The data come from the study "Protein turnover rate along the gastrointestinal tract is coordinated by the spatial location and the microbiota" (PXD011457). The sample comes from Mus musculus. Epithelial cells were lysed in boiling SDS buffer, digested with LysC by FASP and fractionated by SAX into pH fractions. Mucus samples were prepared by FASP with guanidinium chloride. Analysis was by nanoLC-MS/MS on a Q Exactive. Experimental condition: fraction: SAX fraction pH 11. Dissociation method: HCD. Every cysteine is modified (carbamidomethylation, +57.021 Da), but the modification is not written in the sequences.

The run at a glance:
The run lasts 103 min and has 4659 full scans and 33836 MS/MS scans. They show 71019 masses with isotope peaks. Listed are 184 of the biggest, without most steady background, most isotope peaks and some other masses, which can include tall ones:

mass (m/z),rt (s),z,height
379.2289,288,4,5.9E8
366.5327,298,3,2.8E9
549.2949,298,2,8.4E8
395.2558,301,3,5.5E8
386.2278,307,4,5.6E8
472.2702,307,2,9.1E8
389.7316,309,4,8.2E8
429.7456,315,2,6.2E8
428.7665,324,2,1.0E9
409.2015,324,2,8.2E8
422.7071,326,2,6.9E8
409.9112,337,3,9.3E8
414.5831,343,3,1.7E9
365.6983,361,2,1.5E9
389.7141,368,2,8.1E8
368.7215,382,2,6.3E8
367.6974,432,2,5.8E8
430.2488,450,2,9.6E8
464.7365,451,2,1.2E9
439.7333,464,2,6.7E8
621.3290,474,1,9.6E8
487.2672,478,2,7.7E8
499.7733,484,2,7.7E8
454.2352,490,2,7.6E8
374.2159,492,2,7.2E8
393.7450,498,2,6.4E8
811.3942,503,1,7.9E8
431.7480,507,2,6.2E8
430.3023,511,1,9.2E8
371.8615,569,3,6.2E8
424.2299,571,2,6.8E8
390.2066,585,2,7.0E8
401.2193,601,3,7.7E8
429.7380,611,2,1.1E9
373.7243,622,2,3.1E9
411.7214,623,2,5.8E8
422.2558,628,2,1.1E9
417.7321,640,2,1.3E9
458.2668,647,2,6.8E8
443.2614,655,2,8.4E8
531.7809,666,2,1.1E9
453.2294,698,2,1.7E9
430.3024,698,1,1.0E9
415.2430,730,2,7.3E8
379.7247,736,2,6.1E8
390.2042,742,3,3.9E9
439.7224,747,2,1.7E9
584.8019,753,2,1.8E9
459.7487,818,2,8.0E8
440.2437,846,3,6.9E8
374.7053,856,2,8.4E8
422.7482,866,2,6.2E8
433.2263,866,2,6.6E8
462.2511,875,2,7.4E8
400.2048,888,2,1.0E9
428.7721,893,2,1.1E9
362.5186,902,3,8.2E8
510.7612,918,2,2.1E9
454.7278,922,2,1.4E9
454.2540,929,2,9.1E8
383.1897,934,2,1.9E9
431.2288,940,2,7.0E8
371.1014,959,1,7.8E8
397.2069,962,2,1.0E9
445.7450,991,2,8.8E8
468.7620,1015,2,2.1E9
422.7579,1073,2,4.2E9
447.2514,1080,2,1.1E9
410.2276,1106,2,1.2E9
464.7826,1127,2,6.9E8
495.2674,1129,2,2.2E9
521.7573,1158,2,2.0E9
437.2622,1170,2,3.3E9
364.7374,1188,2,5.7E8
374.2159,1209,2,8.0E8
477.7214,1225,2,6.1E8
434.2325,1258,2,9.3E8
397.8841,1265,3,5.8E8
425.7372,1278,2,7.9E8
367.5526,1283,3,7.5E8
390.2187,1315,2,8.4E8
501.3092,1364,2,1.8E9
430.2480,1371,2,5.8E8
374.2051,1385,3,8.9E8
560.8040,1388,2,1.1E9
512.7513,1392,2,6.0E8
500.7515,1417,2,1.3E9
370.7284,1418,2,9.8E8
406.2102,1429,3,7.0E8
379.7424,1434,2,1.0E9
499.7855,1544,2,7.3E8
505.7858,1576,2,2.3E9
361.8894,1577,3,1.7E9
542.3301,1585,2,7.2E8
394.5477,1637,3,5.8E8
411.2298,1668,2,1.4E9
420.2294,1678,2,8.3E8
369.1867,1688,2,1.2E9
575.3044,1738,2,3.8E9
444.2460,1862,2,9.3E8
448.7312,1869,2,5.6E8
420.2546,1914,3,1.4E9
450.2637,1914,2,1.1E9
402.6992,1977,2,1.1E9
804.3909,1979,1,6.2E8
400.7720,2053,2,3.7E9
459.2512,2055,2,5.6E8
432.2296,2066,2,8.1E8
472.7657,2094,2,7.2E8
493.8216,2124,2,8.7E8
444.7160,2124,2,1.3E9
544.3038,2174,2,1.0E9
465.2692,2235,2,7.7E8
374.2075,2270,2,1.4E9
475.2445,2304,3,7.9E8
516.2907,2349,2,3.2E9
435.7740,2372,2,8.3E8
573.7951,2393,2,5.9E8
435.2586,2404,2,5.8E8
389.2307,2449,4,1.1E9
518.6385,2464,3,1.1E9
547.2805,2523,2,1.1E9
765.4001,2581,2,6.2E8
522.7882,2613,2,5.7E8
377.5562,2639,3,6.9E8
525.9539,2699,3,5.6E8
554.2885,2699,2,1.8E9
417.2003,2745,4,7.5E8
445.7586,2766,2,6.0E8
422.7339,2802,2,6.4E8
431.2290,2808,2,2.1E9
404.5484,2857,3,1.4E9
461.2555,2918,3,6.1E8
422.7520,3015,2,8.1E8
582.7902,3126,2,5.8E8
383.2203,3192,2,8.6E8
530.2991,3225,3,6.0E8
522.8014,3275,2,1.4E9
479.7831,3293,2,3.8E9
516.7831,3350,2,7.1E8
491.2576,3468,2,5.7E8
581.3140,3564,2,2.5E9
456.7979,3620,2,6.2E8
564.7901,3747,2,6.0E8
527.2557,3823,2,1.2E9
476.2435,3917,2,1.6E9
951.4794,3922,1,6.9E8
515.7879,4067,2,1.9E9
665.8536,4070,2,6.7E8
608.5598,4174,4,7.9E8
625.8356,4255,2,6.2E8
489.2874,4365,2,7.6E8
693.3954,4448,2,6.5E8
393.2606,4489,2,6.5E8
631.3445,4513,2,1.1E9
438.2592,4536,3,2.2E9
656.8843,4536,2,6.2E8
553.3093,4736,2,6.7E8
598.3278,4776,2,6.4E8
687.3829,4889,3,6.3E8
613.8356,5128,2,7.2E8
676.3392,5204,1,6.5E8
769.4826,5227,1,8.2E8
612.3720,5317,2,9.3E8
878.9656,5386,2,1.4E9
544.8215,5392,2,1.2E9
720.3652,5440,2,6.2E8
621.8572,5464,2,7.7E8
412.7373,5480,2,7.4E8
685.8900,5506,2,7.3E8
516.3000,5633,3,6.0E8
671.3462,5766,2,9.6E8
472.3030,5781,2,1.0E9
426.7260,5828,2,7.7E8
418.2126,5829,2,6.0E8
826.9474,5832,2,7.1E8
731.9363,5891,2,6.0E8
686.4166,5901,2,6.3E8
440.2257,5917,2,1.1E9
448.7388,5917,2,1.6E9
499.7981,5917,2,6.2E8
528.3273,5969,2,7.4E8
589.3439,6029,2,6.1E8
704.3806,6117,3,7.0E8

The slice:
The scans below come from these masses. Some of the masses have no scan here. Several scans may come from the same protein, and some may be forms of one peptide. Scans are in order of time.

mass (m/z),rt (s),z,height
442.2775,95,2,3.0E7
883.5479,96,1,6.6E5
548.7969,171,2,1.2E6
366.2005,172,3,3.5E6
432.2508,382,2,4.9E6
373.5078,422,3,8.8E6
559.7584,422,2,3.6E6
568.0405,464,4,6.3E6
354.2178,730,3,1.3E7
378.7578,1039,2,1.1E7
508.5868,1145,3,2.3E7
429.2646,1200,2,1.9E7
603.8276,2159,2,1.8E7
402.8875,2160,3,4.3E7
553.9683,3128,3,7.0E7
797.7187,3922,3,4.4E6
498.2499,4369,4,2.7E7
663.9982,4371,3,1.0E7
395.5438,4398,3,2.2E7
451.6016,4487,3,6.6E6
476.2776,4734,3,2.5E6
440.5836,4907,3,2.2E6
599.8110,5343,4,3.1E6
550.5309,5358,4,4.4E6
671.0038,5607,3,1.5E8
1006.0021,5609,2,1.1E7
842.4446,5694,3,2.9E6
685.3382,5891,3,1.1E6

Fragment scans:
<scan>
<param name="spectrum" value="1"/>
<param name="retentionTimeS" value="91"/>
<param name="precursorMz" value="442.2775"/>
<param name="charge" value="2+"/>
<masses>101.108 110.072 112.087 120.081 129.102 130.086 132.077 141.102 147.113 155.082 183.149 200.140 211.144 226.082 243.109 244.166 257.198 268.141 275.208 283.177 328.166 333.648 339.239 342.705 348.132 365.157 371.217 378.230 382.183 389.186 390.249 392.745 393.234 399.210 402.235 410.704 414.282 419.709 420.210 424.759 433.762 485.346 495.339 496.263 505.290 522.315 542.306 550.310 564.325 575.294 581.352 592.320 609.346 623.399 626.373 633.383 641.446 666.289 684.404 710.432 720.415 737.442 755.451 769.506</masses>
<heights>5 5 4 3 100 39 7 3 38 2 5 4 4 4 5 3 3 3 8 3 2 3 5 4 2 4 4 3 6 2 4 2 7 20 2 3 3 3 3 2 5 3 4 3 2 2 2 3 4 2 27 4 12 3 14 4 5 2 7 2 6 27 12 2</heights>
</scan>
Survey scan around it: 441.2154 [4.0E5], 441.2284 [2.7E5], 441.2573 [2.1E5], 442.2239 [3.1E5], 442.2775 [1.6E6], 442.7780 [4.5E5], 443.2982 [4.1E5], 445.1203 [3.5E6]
Proposed peptide: NQRPIKK [almost certain, 99%]
Source protein: Sulfide:quinone oxidoreductase, mitochondrial (Sqor, Q9R112)
Peak assignments: immonium K = 101.11; immonium R-NH3 = 112.09; y1-H2O = 129.10; y1-NH3 = 130.09; y1 = 147.11; b2-NH3 = 226.08; b2 = 243.11; y2-H2O = 257.20; y2 = 275.21; int. PIK = 339.24; a3 = 371.22; b3-NH3 = 382.18; b3 = 399.21; precursor-NH3^2 = 433.76; y4 = 485.35; int. RPIK = 495.34; b4 = 496.26; a5 = 581.35; b5-NH3 = 592.32; b5 = 609.35; y5 = 641.45; b6-NH3 = 720.42; b6 = 737.44; y6 = 769.51

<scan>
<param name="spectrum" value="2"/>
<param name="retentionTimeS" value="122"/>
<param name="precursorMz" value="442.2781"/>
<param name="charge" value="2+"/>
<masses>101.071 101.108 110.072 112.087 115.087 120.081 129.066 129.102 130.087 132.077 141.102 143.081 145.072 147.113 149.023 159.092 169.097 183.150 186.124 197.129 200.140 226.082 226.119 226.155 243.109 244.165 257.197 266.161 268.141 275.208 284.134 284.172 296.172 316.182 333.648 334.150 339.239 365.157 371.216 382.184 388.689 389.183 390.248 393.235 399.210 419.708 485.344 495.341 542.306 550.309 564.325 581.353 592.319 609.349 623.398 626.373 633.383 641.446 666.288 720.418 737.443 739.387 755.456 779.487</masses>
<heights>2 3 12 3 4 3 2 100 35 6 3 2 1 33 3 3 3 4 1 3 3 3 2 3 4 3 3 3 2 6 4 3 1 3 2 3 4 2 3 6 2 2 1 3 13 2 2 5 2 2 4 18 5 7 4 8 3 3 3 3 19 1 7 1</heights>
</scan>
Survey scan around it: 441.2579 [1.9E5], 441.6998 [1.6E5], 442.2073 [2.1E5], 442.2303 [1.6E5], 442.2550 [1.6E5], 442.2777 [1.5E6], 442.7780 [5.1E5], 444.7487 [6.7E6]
Same precursor as scan 1. The peaks in common include scan 1's b2, b3, b5, b6, y1, y2, y4 and y5.
Proposed peptide: NQRPIKK [highly likely, 95%]
Source protein: Sulfide:quinone oxidoreductase, mitochondrial (Sqor, Q9R112)
Peak assignments: immonium Q = 101.07; immonium K = 101.11; immonium R-NH3 = 112.09; y1-H2O = 129.10; y1-NH3 = 130.09; y1 = 147.11; b2-NH3 = 226.08; b2 = 243.11; y2-H2O = 257.20; y2 = 275.21; b5-H2O^2 = 296.17; int. PIK = 339.24; a3 = 371.22; b3-NH3 = 382.18; b3 = 399.21; y4 = 485.34; int. RPIK = 495.34; a5 = 581.35; b5-NH3 = 592.32; b5 = 609.35; y5 = 641.45; b6-NH3 = 720.42; b6 = 737.44

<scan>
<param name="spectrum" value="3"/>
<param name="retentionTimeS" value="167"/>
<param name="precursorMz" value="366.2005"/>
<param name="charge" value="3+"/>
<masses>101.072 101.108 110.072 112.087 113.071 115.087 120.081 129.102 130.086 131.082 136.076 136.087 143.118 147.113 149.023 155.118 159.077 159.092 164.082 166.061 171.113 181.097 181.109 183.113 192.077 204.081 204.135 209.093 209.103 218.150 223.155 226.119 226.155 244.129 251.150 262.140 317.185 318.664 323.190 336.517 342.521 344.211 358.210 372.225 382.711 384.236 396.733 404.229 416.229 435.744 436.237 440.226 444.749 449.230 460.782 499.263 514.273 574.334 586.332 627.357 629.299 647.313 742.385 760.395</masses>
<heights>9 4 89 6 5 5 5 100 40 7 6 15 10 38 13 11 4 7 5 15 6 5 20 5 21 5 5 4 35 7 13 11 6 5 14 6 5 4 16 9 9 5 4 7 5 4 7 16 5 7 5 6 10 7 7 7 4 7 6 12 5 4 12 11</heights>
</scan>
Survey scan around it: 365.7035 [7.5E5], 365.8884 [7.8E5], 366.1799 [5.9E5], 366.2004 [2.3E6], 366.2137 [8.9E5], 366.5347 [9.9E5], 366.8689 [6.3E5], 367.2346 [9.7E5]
Proposed peptide: AHLNRDKDK [almost certain, 98%]
Source protein: Ubiquitin-like domain-containing CTD phosphatase 1 (Ublcp1, Q8BGR9)
Peak assignments: immonium K = 101.11; immonium H = 110.07; immonium R-NH3 = 112.09; y1-H2O = 129.10; y1-NH3 = 130.09; y1 = 147.11; a2 = 181.11; b2 = 209.10; y2-H2O = 244.13; y2 = 262.14; y8^3 = 342.52; y3-H2O = 372.23; int. LNR = 384.24; y7-H2O^2 = 435.74; y7^2 = 444.75; int. LNRD = 499.26; int. NRDK = 514.27

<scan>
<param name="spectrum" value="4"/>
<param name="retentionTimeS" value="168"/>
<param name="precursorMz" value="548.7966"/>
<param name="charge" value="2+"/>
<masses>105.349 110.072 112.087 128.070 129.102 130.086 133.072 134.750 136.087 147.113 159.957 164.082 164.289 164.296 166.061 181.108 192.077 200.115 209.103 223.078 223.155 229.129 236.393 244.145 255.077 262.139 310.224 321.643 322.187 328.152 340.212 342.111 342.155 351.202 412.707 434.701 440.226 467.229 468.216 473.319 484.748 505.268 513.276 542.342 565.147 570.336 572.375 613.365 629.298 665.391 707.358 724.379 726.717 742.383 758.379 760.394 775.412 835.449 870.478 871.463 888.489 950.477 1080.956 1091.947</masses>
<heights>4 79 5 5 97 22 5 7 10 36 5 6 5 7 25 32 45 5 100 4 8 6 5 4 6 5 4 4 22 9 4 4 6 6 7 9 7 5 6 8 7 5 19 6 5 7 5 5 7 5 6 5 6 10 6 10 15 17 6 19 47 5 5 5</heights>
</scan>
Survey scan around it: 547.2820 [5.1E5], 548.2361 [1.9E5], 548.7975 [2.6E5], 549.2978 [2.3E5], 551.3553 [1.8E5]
The same neutral mass as scan 3, in a different charge state and at about the same time. The peaks in common include scan 3's b2, y1 and y2.
Proposed peptide: AHLNRDKDK [almost certain, 99%]
Source protein: Ubiquitin-like domain-containing CTD phosphatase 1 (Ublcp1, Q8BGR9)
Peak assignments: immonium H = 110.07; immonium R-NH3 = 112.09; y1-H2O = 129.10; y1-NH3 = 130.09; y1 = 147.11; a2 = 181.11; b2 = 209.10; y2 = 262.14; b3 = 322.19; b8-NH3^2 = 467.23; y8^2 = 513.28; b6 = 707.36; y6-NH3 = 758.38; y6 = 775.41; b7 = 835.45; y7-H2O = 870.48; y7-NH3 = 871.46; y7 = 888.49; b8 = 950.48

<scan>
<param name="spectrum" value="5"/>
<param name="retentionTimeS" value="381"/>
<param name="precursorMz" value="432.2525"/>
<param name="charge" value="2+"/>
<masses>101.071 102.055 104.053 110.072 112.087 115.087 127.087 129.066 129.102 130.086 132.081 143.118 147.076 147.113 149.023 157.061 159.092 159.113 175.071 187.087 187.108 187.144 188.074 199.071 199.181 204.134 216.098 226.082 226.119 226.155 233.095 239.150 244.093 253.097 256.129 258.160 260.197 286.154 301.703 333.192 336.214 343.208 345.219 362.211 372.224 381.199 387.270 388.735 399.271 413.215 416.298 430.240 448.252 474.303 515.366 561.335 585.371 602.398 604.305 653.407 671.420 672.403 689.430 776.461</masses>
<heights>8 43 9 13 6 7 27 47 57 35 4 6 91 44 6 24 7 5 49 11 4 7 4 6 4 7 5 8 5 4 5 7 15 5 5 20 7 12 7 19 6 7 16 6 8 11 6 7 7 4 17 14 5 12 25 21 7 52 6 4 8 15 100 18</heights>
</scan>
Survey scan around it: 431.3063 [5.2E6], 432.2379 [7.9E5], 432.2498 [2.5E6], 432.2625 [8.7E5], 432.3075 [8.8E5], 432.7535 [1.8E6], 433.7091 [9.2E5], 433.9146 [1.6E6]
Proposed peptide: SSSSVRIK [almost certain, 99%]
Source protein: Zinc finger CCCH domain-containing protein 11A (Zc3h11a, Q6NZF1)
Peak assignments: immonium R-NH3 = 112.09; y1-H2O = 129.10; y1-NH3 = 130.09; a2 = 147.08; y1 = 147.11; b2-H2O = 157.06; int. SV-CO = 159.11; b2 = 175.07; int. SV = 187.11; b3-H2O = 244.09; y2 = 260.20; y5^2 = 301.70; y6-H2O^2 = 336.21; int. SVR = 343.21; y6^2 = 345.22; y7^2 = 388.74; y3-NH3 = 399.27; y3 = 416.30; int. SSVR = 430.24; y4 = 515.37; y5-NH3 = 585.37; y5 = 602.40; b6 = 604.31; y6-H2O = 671.42; y6-NH3 = 672.40; y6 = 689.43; y7 = 776.46

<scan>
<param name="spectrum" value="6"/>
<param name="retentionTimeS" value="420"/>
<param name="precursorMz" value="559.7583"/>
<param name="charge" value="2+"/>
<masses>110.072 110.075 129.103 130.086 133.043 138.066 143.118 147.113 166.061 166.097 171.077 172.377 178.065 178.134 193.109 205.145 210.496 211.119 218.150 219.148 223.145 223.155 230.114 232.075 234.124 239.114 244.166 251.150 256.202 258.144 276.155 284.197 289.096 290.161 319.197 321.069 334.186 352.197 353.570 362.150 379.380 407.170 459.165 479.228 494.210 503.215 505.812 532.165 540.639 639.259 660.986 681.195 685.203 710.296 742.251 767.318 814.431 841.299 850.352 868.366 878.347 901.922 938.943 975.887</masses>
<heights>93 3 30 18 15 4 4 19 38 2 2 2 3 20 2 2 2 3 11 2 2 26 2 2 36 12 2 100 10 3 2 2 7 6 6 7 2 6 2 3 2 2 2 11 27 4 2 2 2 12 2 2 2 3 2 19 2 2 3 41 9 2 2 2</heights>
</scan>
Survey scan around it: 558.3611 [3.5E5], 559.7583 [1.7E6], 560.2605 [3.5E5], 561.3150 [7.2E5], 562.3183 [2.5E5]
Proposed peptide: LHTGACCTAK [almost certain, 99%]
Source protein: Sulfide:quinone oxidoreductase, mitochondrial (Sqor, Q9R112)
Peak assignments: immonium H = 110.07; y1-H2O = 129.10; y1-NH3 = 130.09; immonium C(cam) = 133.04; y1 = 147.11; int. HT-CO = 211.12; y2 = 218.15; a2 = 223.16; int. TGA = 230.11; int. AC = 232.08; int. HT = 239.11; b2 = 251.15; int. GAC = 289.10; y3 = 319.20; int. CC = 321.07; b3-H2O = 334.19; b3 = 352.20; y4 = 479.23; y9-H2O^2 = 494.21; y9^2 = 503.22; y5 = 639.26; y6 = 710.30; y7 = 767.32; y8-H2O = 850.35; y8 = 868.37

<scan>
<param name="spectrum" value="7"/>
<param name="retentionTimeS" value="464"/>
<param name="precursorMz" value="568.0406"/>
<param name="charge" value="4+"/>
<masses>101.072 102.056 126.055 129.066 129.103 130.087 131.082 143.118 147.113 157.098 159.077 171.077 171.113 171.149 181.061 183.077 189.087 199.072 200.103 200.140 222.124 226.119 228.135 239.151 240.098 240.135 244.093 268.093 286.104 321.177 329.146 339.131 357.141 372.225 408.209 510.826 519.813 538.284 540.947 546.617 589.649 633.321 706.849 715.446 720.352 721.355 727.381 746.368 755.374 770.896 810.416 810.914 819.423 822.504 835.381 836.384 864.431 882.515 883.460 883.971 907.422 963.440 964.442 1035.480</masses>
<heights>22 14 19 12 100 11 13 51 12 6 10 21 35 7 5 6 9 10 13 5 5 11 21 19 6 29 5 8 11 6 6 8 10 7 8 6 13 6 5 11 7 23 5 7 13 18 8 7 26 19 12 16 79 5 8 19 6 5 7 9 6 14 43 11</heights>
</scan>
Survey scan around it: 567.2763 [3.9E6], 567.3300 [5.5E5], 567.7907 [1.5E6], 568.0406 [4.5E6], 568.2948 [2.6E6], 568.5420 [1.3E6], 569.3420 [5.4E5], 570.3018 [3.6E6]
Proposed peptide: ESSAQKPSGENDRPERKPQK at M+1 [highly likely, 90%]
Source protein: Apolipoprotein L 10A (Apol10a, Q8CCA5)
Peak assignments: immonium Q = 101.07; a1 = 102.06; y1-H2O = 129.10; y1-NH3 = 130.09; y1 = 147.11; a2 = 189.09; b2-H2O = 199.07; b3-H2O = 286.10; b4-H2O = 357.14; y3 = 372.23; y8^2 = 519.81; y14^3 = 546.62; y12^2 = 727.38; y13^2 = 770.90; y14-H2O^2 = 810.42; y14-NH3^2 = 810.91; y14^2 = 819.42; y7 = 882.52

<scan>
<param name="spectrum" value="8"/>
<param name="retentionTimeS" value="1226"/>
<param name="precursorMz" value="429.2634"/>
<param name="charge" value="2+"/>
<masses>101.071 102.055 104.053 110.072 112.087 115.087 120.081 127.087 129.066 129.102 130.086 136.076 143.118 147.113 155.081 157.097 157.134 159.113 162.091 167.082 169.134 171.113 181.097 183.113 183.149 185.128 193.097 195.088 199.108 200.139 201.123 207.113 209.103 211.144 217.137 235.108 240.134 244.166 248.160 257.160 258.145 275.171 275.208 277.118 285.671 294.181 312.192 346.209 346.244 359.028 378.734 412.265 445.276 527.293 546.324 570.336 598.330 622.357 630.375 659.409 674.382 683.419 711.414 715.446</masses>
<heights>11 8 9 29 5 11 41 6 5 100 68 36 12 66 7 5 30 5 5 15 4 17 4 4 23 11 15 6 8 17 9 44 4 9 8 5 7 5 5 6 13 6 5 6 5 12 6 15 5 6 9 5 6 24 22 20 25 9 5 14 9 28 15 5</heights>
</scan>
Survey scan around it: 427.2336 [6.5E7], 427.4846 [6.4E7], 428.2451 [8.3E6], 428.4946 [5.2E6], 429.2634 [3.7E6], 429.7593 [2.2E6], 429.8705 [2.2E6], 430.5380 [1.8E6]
Proposed peptide: AALRDALK [almost certain, 98%]
Source protein: Apolipoprotein L 10A (Apol10a, Q8CCA5)
Peak assignments: immonium R-NH3 = 112.09; a2 = 115.09; y1-H2O = 129.10; y1-NH3 = 130.09; y1 = 147.11; b4 = 412.27; b5 = 527.29; a6 = 570.34; b6 = 598.33; a7 = 683.42; b7 = 711.41; y6 = 715.45

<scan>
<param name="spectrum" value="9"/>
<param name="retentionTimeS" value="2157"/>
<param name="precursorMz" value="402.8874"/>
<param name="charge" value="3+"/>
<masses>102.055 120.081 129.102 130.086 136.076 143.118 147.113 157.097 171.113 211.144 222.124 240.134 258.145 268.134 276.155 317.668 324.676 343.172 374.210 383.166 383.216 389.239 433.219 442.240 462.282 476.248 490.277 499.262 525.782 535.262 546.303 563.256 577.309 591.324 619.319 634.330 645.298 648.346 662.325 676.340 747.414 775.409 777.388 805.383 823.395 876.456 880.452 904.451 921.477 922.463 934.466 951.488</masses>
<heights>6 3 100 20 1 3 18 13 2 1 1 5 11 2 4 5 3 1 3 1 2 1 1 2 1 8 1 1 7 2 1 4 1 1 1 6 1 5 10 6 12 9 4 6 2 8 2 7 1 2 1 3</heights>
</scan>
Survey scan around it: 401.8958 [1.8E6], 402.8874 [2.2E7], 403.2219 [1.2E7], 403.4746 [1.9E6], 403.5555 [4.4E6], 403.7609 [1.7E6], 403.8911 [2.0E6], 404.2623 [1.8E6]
Proposed peptide: GVVADRGYLEK [almost certain, 99%]
Source protein: Galactoside alpha-(1,2)-fucosyltransferase 2 (Fut2, Q9JL27) (or a close relative)
Peak assignments: immonium E = 102.06; a2 = 129.10; y1-NH3 = 130.09; immonium Y = 136.08; int. VA-CO = 143.12; y1 = 147.11; b2 = 157.10; int. VA = 171.11; y2-H2O = 258.15; y2 = 276.16; int. ADR = 343.17; y6-H2O^2 = 374.21; y6^2 = 383.22; y3 = 389.24; int. VADR = 442.24; y8^2 = 476.25; int. RGYL = 490.28; y9^2 = 525.78; y6-H2O = 747.41; y7 = 880.45; y8-NH3 = 934.47; y8 = 951.49

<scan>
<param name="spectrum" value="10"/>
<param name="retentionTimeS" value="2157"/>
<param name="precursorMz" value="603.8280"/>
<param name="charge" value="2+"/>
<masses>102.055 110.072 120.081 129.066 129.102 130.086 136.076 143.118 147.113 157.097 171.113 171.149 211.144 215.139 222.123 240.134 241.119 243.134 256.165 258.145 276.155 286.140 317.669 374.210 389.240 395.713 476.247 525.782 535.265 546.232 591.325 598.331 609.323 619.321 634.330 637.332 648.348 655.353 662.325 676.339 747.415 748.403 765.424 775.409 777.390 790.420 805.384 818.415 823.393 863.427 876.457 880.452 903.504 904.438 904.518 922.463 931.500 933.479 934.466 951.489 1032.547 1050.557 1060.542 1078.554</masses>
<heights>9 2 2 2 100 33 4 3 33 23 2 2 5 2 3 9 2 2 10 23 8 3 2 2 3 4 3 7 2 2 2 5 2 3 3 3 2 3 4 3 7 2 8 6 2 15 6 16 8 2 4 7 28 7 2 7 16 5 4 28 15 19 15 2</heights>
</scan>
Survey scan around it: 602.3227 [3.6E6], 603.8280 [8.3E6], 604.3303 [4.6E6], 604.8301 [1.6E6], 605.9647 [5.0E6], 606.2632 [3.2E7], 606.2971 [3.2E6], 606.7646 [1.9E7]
The same neutral mass as scan 9, in a different charge state and at about the same time. Recurring here: scan 9's b2, y1, y2, y3, y7, y8, y8^2 and y9^2.
Proposed peptide: GVVADRGYLEK [almost certain, 99%]
Source protein: Galactoside alpha-(1,2)-fucosyltransferase 2 (Fut2, Q9JL27) (or a close relative)
Peak assignments: immonium E = 102.06; a2 = 129.10; y1-NH3 = 130.09; immonium Y = 136.08; int. VA-CO = 143.12; y1 = 147.11; b2 = 157.10; int. VA = 171.11; int. LE-CO = 215.14; int. LE = 243.13; b3 = 256.17; y2-H2O = 258.15; y2 = 276.16; int. VAD = 286.14; y6-H2O^2 = 374.21; y3 = 389.24; y8^2 = 476.25; y9^2 = 525.78; b6 = 598.33; y5 = 609.32; b7 = 655.35; y6-H2O = 747.42; y6-NH3 = 748.40; y6 = 765.42; a8 = 790.42; b8 = 818.42; y7-NH3 = 863.43; y7 = 880.45; a9 = 903.50; b9 = 931.50; y8-H2O = 933.48; y8-NH3 = 934.47; y8 = 951.49; y9-H2O = 1032.55; y9 = 1050.56; b10 = 1060.54

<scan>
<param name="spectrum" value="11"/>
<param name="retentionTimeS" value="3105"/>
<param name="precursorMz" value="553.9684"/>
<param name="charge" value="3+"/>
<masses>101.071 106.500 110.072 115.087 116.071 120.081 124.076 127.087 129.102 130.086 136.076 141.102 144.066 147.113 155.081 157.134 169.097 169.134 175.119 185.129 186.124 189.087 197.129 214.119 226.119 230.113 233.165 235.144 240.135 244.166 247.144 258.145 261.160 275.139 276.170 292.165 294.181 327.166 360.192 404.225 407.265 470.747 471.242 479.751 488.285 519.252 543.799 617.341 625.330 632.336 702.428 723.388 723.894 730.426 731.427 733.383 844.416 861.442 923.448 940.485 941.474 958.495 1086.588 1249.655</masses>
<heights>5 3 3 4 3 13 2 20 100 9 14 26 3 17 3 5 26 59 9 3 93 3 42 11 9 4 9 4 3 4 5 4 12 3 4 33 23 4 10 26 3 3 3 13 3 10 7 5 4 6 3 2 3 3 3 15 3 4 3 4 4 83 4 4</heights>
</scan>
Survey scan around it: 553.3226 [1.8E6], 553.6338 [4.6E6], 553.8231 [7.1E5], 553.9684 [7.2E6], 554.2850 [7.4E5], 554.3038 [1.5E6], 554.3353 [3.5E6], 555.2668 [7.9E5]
Proposed peptide: none found
Several fragments fit a peptide of similar m/z: NVPVYKPQTLDTQR (3+), giving y1 = 175.12; b2 = 214.12; y3 = 404.23; y4 = 519.25; y5 = 632.34; y6 = 733.38; y7 = 861.44; y8 = 958.50; y9 = 1086.59; y10 = 1249.66

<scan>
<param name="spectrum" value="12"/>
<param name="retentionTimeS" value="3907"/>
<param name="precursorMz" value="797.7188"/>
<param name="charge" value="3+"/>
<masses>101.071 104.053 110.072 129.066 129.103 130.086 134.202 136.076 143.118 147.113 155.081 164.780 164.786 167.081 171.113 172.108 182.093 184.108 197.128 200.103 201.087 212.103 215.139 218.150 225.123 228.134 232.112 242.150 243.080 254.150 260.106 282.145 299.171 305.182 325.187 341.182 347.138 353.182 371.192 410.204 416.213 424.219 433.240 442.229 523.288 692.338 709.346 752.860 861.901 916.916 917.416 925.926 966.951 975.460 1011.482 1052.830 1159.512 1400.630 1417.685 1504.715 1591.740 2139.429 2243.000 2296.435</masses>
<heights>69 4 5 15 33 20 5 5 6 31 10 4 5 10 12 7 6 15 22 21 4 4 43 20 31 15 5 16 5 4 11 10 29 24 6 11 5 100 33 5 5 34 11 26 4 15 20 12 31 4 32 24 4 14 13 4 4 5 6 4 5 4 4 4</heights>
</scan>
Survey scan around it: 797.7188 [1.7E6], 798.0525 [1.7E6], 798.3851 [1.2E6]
Proposed peptide: ELQAVQMSSPNAARTDMQQSAK [almost certain, 99%]
Source protein: Galactoside alpha-(1,2)-fucosyltransferase 2 (Fut2, Q9JL27)
Peak assignments: immonium Q = 101.07; immonium M = 104.05; y1-H2O = 129.10; y1-NH3 = 130.09; int. AV-CO = 143.12; y1 = 147.11; int. AV = 171.11; int. QA-CO = 172.11; int. PN-CO = 184.11; int. QA = 200.10; int. PN = 212.10; a2 = 215.14; y2 = 218.15; b2-H2O = 225.12; int. VQ = 228.13; int. QM-CO = 232.11; int. LQ = 242.15; int. QM = 260.11; int. QAV = 299.17; y3 = 305.18; int. QMS = 347.14; b3-H2O = 353.18; b3 = 371.19; y4-NH3 = 416.21; b4-H2O = 424.22; y4 = 433.24; b4 = 442.23; b5-H2O = 523.29; y6 = 692.34; y13^2 = 709.35; y14^2 = 752.86; y16^2 = 861.90; y17-H2O^2 = 916.92; y17-NH3^2 = 917.42; y17^2 = 925.93; y18-NH3^2 = 966.95; y18^2 = 975.46; y13 = 1417.69; y14 = 1504.72; y15 = 1591.74

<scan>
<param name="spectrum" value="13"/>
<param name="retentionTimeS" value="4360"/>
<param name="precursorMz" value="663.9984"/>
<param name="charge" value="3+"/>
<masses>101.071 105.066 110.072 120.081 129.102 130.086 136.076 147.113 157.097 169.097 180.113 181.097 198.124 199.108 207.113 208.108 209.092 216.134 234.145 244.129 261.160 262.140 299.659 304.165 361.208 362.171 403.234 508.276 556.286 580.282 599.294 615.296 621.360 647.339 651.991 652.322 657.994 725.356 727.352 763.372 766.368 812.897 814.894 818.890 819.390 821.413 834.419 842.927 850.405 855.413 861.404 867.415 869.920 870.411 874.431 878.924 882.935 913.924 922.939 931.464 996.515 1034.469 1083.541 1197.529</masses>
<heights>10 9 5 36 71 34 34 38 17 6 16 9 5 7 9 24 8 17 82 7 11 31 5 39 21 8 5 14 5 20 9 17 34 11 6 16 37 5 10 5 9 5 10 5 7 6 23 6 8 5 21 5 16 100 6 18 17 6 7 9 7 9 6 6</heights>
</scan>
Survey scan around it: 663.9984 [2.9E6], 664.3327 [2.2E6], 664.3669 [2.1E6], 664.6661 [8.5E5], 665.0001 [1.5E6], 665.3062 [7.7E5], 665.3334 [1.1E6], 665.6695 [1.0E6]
Proposed peptide: QPSFRQYSGYLRASDSK [highly likely, 90%]
Source protein: Lysosomal protective protein (Ctsa, P16675)
Peak assignments: a1 = 101.07; immonium F = 120.08; y1-H2O = 129.10; y1-NH3 = 130.09; immonium Y = 136.08; y1 = 147.11; a2 = 198.12; b2-H2O = 208.11; b2-NH3 = 209.09; y2-H2O = 216.13; y2 = 234.15; b5-H2O^2 = 299.66; b5-NH3 = 599.29; y11-NH3^2 = 615.30; precursor-H2O^3 = 657.99; b6-NH3 = 727.35; b14-NH3^2 = 812.90; b14^2 = 821.41; b15-H2O^2 = 869.92; b15-NH3^2 = 870.41; y15-NH3^2 = 874.43; b15^2 = 878.92; y15^2 = 882.94; b16-NH3^2 = 913.92; y16^2 = 931.46; y9 = 996.52; b9-NH3 = 1034.47; y10 = 1083.54; b10-NH3 = 1197.53

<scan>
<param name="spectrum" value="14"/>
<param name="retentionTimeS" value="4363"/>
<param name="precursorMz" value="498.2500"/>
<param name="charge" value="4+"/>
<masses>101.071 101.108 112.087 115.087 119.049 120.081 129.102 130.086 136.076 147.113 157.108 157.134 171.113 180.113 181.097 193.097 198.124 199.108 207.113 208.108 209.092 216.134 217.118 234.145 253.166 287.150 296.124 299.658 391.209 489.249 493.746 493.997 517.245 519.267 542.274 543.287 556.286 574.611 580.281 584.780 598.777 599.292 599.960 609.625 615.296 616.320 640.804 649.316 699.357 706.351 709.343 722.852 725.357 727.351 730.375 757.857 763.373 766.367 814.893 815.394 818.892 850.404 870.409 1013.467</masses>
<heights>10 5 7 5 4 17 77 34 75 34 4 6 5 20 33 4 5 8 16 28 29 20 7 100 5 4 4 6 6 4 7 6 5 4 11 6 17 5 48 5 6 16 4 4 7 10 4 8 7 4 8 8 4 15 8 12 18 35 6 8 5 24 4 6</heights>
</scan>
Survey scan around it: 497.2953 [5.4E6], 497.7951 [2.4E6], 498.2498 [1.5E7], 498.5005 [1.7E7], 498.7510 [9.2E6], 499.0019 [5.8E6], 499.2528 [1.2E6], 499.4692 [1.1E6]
Proposed peptide: QPSFRQYSGYLRASDSK [highly likely, 90%]
Source protein: Lysosomal protective protein (Ctsa, P16675)
Peak assignments: a1 = 101.07; immonium K = 101.11; immonium R-NH3 = 112.09; immonium F = 120.08; y1-H2O = 129.10; y1-NH3 = 130.09; immonium Y = 136.08; y1 = 147.11; a2 = 198.12; b2-H2O = 208.11; b2-NH3 = 209.09; y2-H2O = 216.13; y2-NH3 = 217.12; y2 = 234.15; b3-NH3 = 296.12; b5-H2O^2 = 299.66; int. SFR = 391.21; precursor-H2O^4 = 493.75; precursor-NH3^4 = 494.00; b9-H2O^2 = 517.25; int. SFRQ = 519.27; y10^2 = 542.27; b10-H2O^2 = 598.78; b5-NH3 = 599.29; b16^3 = 615.30; b5 = 616.32; b6-NH3 = 727.35; b15-NH3^2 = 870.41

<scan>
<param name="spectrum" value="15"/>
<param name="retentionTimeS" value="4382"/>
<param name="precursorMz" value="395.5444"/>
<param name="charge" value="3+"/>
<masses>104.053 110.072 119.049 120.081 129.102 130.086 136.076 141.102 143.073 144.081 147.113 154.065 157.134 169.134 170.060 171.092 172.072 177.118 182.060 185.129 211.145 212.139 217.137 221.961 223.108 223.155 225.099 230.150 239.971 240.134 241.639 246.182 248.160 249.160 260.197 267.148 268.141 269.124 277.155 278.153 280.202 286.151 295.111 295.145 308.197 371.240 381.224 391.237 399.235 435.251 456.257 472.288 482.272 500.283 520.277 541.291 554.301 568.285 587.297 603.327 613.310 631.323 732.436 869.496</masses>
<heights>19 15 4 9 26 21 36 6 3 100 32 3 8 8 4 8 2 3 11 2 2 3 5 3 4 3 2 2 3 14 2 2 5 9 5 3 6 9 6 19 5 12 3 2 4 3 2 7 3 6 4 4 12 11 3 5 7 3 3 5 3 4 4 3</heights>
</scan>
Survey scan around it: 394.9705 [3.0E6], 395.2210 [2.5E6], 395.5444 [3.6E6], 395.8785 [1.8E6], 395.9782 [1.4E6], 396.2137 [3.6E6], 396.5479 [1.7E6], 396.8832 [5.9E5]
Proposed peptide: ERITMYLMK [almost certain, 99%]
Source protein: Sulfide:quinone oxidoreductase, mitochondrial (Sqor, Q9R112)
Peak assignments: immonium M = 104.05; y1-H2O = 129.10; y1-NH3 = 130.09; immonium Y = 136.08; y1 = 147.11; b4-H2O^2 = 241.64; b2-H2O = 268.14; b2-NH3 = 269.12; y2 = 278.15; b2 = 286.15; a3 = 371.24; b3-H2O = 381.22; y3 = 391.24; b3 = 399.24; a4 = 472.29; b4-H2O = 482.27; b4 = 500.28; y4 = 554.30; a5 = 603.33; b5-H2O = 613.31; b5 = 631.32

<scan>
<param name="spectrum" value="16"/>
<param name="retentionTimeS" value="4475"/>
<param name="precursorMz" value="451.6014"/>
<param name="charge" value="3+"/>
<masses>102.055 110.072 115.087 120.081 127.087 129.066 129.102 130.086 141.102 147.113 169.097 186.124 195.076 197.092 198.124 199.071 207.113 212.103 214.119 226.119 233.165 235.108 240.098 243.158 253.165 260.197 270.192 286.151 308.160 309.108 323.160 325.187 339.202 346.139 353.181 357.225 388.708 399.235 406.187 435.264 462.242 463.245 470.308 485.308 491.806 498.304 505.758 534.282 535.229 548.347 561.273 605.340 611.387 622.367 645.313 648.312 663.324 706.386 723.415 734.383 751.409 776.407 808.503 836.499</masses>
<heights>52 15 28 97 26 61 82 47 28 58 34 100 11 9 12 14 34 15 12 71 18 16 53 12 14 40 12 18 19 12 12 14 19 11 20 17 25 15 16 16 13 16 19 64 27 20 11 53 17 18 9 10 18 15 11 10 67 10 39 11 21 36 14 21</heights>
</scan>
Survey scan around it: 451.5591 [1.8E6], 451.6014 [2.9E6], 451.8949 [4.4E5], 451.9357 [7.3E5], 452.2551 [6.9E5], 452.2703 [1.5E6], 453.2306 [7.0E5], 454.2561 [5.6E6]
Proposed peptide: EQILREVPQLK [almost certain, 98%]
Source protein: Apolipoprotein L 10A (Apol10a, Q8CCA5)
Peak assignments: a1 = 102.06; y1-H2O = 129.10; y1-NH3 = 130.09; y1 = 147.11; b2-H2O = 240.10; y4^2 = 243.16; y2 = 260.20; int. VPQ = 325.19; int. PQL = 339.20; b3-H2O = 353.18; int. LRE = 399.24; y7^2 = 435.26; y4 = 485.31; y8^2 = 491.81; int. LREV = 498.30; y9^2 = 548.35; b5-H2O = 622.37; b6-H2O = 751.41
Likely co-fragmented peptide: NVESFLEACRK (3+), giving b2 = 214.12; y3 = 463.25; y4 = 534.28; y5 = 663.32; y6 = 776.41

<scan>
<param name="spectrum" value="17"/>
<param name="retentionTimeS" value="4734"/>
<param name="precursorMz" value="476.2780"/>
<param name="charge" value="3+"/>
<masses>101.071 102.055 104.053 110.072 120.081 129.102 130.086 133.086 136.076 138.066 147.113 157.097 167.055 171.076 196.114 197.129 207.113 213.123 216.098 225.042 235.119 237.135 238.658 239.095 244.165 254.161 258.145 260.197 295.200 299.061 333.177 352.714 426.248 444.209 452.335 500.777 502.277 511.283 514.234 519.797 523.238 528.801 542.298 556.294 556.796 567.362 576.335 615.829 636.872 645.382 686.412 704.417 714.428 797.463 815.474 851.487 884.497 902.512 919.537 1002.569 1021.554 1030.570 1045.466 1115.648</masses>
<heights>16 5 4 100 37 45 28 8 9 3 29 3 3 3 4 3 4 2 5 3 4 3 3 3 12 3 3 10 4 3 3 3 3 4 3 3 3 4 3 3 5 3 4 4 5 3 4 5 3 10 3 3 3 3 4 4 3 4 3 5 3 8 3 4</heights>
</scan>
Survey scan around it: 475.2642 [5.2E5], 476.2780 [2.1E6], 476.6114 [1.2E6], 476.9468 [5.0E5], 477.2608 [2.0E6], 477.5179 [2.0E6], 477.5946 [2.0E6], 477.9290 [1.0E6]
Proposed peptide: HPRLLSFTSQLK [almost certain, 99%]
Source protein: Solute carrier family 12 member 7 (Slc12a7, Q9WVL3)
Peak assignments: immonium Q = 101.07; immonium H = 110.07; immonium F = 120.08; y1-H2O = 129.10; y1-NH3 = 130.09; y1 = 147.11; b3^2 = 196.11; int. SQ = 216.10; b2 = 235.12; int. PR = 254.16; y2 = 260.20; b6^2 = 352.71; b7^2 = 426.25; b9-H2O^2 = 511.28; int. PRLLS = 567.36; y5 = 576.34; y11-NH3^2 = 636.87; y11^2 = 645.38; b6-H2O = 686.41; b6 = 704.42; int. PRLLSF = 714.43; b7 = 851.49; b9-H2O = 1021.55

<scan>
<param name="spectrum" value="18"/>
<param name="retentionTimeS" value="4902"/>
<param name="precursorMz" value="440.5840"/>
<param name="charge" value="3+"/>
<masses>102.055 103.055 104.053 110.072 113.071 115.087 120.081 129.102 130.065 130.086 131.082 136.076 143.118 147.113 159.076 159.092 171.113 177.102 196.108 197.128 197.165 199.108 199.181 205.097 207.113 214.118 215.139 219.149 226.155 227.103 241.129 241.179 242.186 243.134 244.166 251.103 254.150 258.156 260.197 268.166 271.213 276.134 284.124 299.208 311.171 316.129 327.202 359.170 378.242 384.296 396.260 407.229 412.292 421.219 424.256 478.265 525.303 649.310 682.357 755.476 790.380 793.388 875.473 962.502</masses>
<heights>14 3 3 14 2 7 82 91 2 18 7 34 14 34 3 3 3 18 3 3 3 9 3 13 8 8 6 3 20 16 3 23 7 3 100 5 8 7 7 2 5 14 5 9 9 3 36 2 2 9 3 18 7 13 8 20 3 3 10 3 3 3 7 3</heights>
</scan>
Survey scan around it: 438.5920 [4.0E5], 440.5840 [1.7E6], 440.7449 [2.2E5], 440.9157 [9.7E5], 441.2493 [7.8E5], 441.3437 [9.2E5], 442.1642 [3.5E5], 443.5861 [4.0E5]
Proposed peptide: IKGLPEGFAYPK [almost certain, 99%]
Source protein: Sulfide:quinone oxidoreductase, mitochondrial (Sqor, Q9R112)
Peak assignments: immonium E = 102.06; immonium F = 120.08; y1-H2O = 129.10; y1-NH3 = 130.09; immonium Y = 136.08; int. GL-CO = 143.12; y1 = 147.11; int. GL = 171.11; int. GF-CO = 177.10; int. PE-CO = 199.11; int. GF = 205.10; y2-H2O = 226.16; int. PE = 227.10; b2 = 242.19; y2 = 244.17; int. GLP = 268.17; a3 = 271.21; int. GFA = 276.13; int. PEG = 284.12; b3 = 299.21; a4 = 384.30; int. KGLP = 396.26; y3 = 407.23; b4 = 412.29; y4 = 478.27; y6 = 682.36; y7-H2O = 793.39

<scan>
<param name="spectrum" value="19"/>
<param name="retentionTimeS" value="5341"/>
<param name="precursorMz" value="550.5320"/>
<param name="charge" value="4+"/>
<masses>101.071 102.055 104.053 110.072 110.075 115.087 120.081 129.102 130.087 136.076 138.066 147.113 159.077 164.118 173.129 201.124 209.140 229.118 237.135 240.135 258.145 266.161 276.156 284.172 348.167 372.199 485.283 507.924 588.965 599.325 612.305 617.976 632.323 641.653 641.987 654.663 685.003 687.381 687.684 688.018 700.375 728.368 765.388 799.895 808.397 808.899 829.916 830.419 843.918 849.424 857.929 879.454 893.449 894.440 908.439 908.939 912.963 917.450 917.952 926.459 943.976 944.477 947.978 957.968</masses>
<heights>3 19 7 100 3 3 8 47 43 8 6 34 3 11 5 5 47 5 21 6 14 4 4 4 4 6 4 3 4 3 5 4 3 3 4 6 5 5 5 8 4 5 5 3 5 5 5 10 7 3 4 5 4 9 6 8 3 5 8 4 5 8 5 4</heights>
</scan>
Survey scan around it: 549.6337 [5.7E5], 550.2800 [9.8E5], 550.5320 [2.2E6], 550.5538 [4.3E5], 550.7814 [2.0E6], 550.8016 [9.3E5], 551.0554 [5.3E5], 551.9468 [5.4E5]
Proposed peptide: HVEAQRAEENIRSLMSAEK at M+1 [more likely than not, 75%]; or none of these [less likely, 25%]
Source protein: Solute carrier family 12 member 7 (Slc12a7, Q9WVL3), if the peptide is right
Peak assignments: immonium Q = 101.07; immonium E = 102.06; immonium M = 104.05; immonium H = 110.07; y1-H2O = 129.10; y1-NH3 = 130.09; y1 = 147.11; int. SA = 159.08; int. SL-CO = 173.13; int. SL = 201.12; a2 = 209.14; int. VE = 229.12; b2 = 237.14; y2-H2O = 258.15; y2 = 276.16; b3-H2O = 348.17; b15^3 = 588.97; b16^3 = 617.98; b17^3 = 641.65; b17^3 13C = 641.99; y17^3 = 654.66; y18^3 = 687.68; y18^3 13C = 688.02; y7 = 765.39; b16-H2O^2 = 917.45; b16-NH3^2 = 917.95; b16^2 = 926.46

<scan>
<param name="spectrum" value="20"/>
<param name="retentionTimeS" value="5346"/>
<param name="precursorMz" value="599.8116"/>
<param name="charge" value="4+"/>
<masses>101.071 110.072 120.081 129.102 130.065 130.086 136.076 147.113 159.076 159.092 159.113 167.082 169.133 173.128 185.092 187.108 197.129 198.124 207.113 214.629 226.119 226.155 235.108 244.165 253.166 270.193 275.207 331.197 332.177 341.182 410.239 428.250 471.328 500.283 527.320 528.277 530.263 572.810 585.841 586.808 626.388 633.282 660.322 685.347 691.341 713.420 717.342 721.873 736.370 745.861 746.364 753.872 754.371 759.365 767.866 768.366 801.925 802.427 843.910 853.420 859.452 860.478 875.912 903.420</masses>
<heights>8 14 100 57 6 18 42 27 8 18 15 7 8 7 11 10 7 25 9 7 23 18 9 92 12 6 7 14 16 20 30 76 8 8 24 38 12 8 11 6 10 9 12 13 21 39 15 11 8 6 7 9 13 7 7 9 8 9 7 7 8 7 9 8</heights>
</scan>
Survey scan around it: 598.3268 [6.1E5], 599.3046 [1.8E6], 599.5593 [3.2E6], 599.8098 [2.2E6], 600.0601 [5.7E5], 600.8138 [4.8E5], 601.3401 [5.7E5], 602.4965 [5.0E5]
Proposed peptide: no peptide assigned

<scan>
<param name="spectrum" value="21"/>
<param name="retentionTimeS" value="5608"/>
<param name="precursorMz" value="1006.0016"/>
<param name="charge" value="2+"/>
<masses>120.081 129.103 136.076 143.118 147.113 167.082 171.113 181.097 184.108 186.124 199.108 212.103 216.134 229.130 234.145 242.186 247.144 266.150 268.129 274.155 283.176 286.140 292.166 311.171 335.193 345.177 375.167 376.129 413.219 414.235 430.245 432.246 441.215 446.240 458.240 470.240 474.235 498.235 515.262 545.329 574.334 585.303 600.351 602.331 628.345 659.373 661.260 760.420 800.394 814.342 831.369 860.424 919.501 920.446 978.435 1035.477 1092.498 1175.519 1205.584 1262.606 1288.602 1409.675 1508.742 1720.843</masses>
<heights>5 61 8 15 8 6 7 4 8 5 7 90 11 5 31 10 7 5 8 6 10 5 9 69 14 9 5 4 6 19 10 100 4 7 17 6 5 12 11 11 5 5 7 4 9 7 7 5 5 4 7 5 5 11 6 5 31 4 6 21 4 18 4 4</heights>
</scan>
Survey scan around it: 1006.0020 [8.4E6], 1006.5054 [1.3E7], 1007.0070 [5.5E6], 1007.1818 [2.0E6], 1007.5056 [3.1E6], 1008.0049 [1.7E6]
Proposed peptide: KYPNVFGIGDCTNLPTSK [almost certain, 99%]
Source protein: Sulfide:quinone oxidoreductase, mitochondrial (Sqor, Q9R112)
Peak assignments: immonium F = 120.08; y1-H2O = 129.10; immonium Y = 136.08; int. GI-CO = 143.12; y1 = 147.11; int. GI = 171.11; int. PT-H2O = 181.10; int. PN-CO = 184.11; int. PT = 199.11; int. PN = 212.10; y2-H2O = 216.13; y2 = 234.15; int. VF = 247.14; b2-H2O = 274.16; int. IGD = 286.14; b2 = 292.17; int. PNV = 311.17; y3 = 335.19; int. YPN = 375.17; int. CTN = 376.13; y4-H2O = 414.24; y4 = 432.25; int. PNVF = 458.24; int. YPNV = 474.24; int. PNVFG = 515.26; y5 = 545.33; a5 = 574.33; b5-NH3 = 585.30; b5 = 602.33; int. PNVFGI = 628.35; y6 = 659.37; y7 = 760.42; y16^2 = 860.42; b8 = 919.50; y8 = 920.45; y9 = 1035.48; y10 = 1092.50; y11 = 1205.58; y12 = 1262.61; y13 = 1409.68; y14 = 1508.74

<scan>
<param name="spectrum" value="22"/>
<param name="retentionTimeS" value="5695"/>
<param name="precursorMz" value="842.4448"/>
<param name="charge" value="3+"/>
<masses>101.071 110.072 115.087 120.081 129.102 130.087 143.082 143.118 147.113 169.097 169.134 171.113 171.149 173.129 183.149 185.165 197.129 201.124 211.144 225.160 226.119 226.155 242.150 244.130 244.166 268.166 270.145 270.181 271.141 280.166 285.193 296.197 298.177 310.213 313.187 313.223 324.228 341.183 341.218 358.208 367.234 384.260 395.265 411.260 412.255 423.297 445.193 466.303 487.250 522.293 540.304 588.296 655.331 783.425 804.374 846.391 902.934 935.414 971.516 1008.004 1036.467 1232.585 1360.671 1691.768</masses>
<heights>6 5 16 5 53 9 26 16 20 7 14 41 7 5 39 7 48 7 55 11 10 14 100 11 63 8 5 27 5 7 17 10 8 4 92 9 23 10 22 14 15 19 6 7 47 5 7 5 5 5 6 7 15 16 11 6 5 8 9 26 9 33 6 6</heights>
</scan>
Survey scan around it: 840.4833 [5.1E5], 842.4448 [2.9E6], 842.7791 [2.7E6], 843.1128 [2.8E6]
Proposed peptide: AAVAVVPLLSEDKPVTMSETENPK [almost certain, 99%]
Source protein: Zinc finger CCCH domain-containing protein 11A (Zc3h11a, Q6NZF1)
Peak assignments: a2 = 115.09; y1-H2O = 129.10; y1-NH3 = 130.09; b2 = 143.08; int. AV-CO = 143.12; y1 = 147.11; int. VP-CO = 169.13; int. AV = 171.11; int. LS-CO = 173.13; int. PL-CO = 183.15; int. VP = 197.13; int. LS = 201.12; int. PL = 211.14; y2-H2O = 226.16; b3 = 242.15; y4^2 = 244.13; y2 = 244.17; int. VAV = 270.18; int. PVT-H2O = 280.17; a4 = 285.19; int. VVP = 296.20; int. PVT = 298.18; int. VPL = 310.21; b4 = 313.19; int. PLL = 324.23; y3-NH3 = 341.18; int. AVAV = 341.22; y3 = 358.21; int. AVVP = 367.23; a5 = 384.26; int. PLLS = 411.26; b5 = 412.26; int. VPLL = 423.30; int. LSED = 445.19; y4 = 487.25; int. PLLSE = 540.30; y5 = 588.30; int. PLLSED = 655.33; y7 = 804.37; y15^2 = 846.39; y16^2 = 902.93; y8 = 935.41; y18^2 = 1008.00; y9 = 1036.47; y11 = 1232.59; y12 = 1360.67; y15 = 1691.77

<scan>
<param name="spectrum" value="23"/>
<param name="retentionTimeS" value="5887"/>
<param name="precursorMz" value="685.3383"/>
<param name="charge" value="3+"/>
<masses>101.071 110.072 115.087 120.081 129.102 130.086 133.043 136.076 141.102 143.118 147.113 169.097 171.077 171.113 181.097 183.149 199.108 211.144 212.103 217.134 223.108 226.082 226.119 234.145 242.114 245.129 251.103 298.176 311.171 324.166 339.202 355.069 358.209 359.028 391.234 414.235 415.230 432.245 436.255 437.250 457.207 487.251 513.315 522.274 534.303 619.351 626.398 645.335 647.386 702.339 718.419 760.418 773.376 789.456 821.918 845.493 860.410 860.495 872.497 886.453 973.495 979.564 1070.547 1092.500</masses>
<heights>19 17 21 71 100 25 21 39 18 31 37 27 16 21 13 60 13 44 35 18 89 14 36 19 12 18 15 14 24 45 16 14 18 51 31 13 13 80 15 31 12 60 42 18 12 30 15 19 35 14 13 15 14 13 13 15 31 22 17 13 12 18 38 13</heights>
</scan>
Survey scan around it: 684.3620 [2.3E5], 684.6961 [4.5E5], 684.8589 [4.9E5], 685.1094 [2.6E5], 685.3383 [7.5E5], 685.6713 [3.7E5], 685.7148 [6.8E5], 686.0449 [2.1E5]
Proposed peptide: unidentified

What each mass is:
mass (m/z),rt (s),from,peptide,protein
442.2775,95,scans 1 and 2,NQRPIKK,Sqor
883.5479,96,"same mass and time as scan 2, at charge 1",NQRPIKK,Sqor
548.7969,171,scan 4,AHLNRDKDK,Ublcp1
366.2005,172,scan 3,AHLNRDKDK,Ublcp1
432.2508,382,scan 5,SSSSVRIK,Zc3h11a
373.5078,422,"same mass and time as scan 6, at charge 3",LHTGACCTAK,Sqor
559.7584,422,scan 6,LHTGACCTAK,Sqor
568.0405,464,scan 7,ESSAQKPSGENDRPERKPQK at M+1,Apol10a
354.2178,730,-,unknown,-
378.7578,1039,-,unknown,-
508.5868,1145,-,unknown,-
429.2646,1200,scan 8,AALRDALK,Apol10a
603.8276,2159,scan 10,GVVADRGYLEK,Fut2 (or a close relative)
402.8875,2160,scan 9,GVVADRGYLEK,Fut2 (or a close relative)
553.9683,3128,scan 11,unknown,-
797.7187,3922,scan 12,ELQAVQMSSPNAARTDMQQSAK,Fut2
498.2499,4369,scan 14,QPSFRQYSGYLRASDSK,Ctsa
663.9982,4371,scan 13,QPSFRQYSGYLRASDSK,Ctsa
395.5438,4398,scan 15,ERITMYLMK,Sqor
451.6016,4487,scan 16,EQILREVPQLK,Apol10a
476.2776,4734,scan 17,HPRLLSFTSQLK,Slc12a7
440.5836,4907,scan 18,IKGLPEGFAYPK,Sqor
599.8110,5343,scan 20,unknown,-
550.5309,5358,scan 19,HVEAQRAEENIRSLMSAEK at M+1 (uncertain),"Slc12a7, if the peptide is right"
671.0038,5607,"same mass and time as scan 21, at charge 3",KYPNVFGIGDCTNLPTSK,Sqor
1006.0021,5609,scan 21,KYPNVFGIGDCTNLPTSK,Sqor
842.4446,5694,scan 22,AAVAVVPLLSEDKPVTMSETENPK,Zc3h11a
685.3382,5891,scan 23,unknown,-

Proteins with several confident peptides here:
- Scans 1, 2, 6, 15, 18 and 21: 5 peptides of Sulfide:quinone oxidoreductase, mitochondrial (Sqor, Q9R112). These scans cover residues 32-41, 154-165, 327-344, 366-372 and 410-418 of its 450 residues.
- Scans 5 and 22: 2 peptides of Zinc finger CCCH domain-containing protein 11A (Zc3h11a, Q6NZF1). These scans cover residues 373-380 and 682-705 of its 792 residues.
- Scans 7, 8 and 16: 3 peptides of Apolipoprotein L 10A (Apol10a, Q8CCA5). These scans cover residues 59-97 of its 318 residues.
- Scans 9, 10 and 12: 2 peptides of Galactoside alpha-(1,2)-fucosyltransferase 2 (Fut2, Q9JL27). These scans cover residues 42-63 and 219-229 of its 347 residues. 1 of the peptides could also come from a close relative.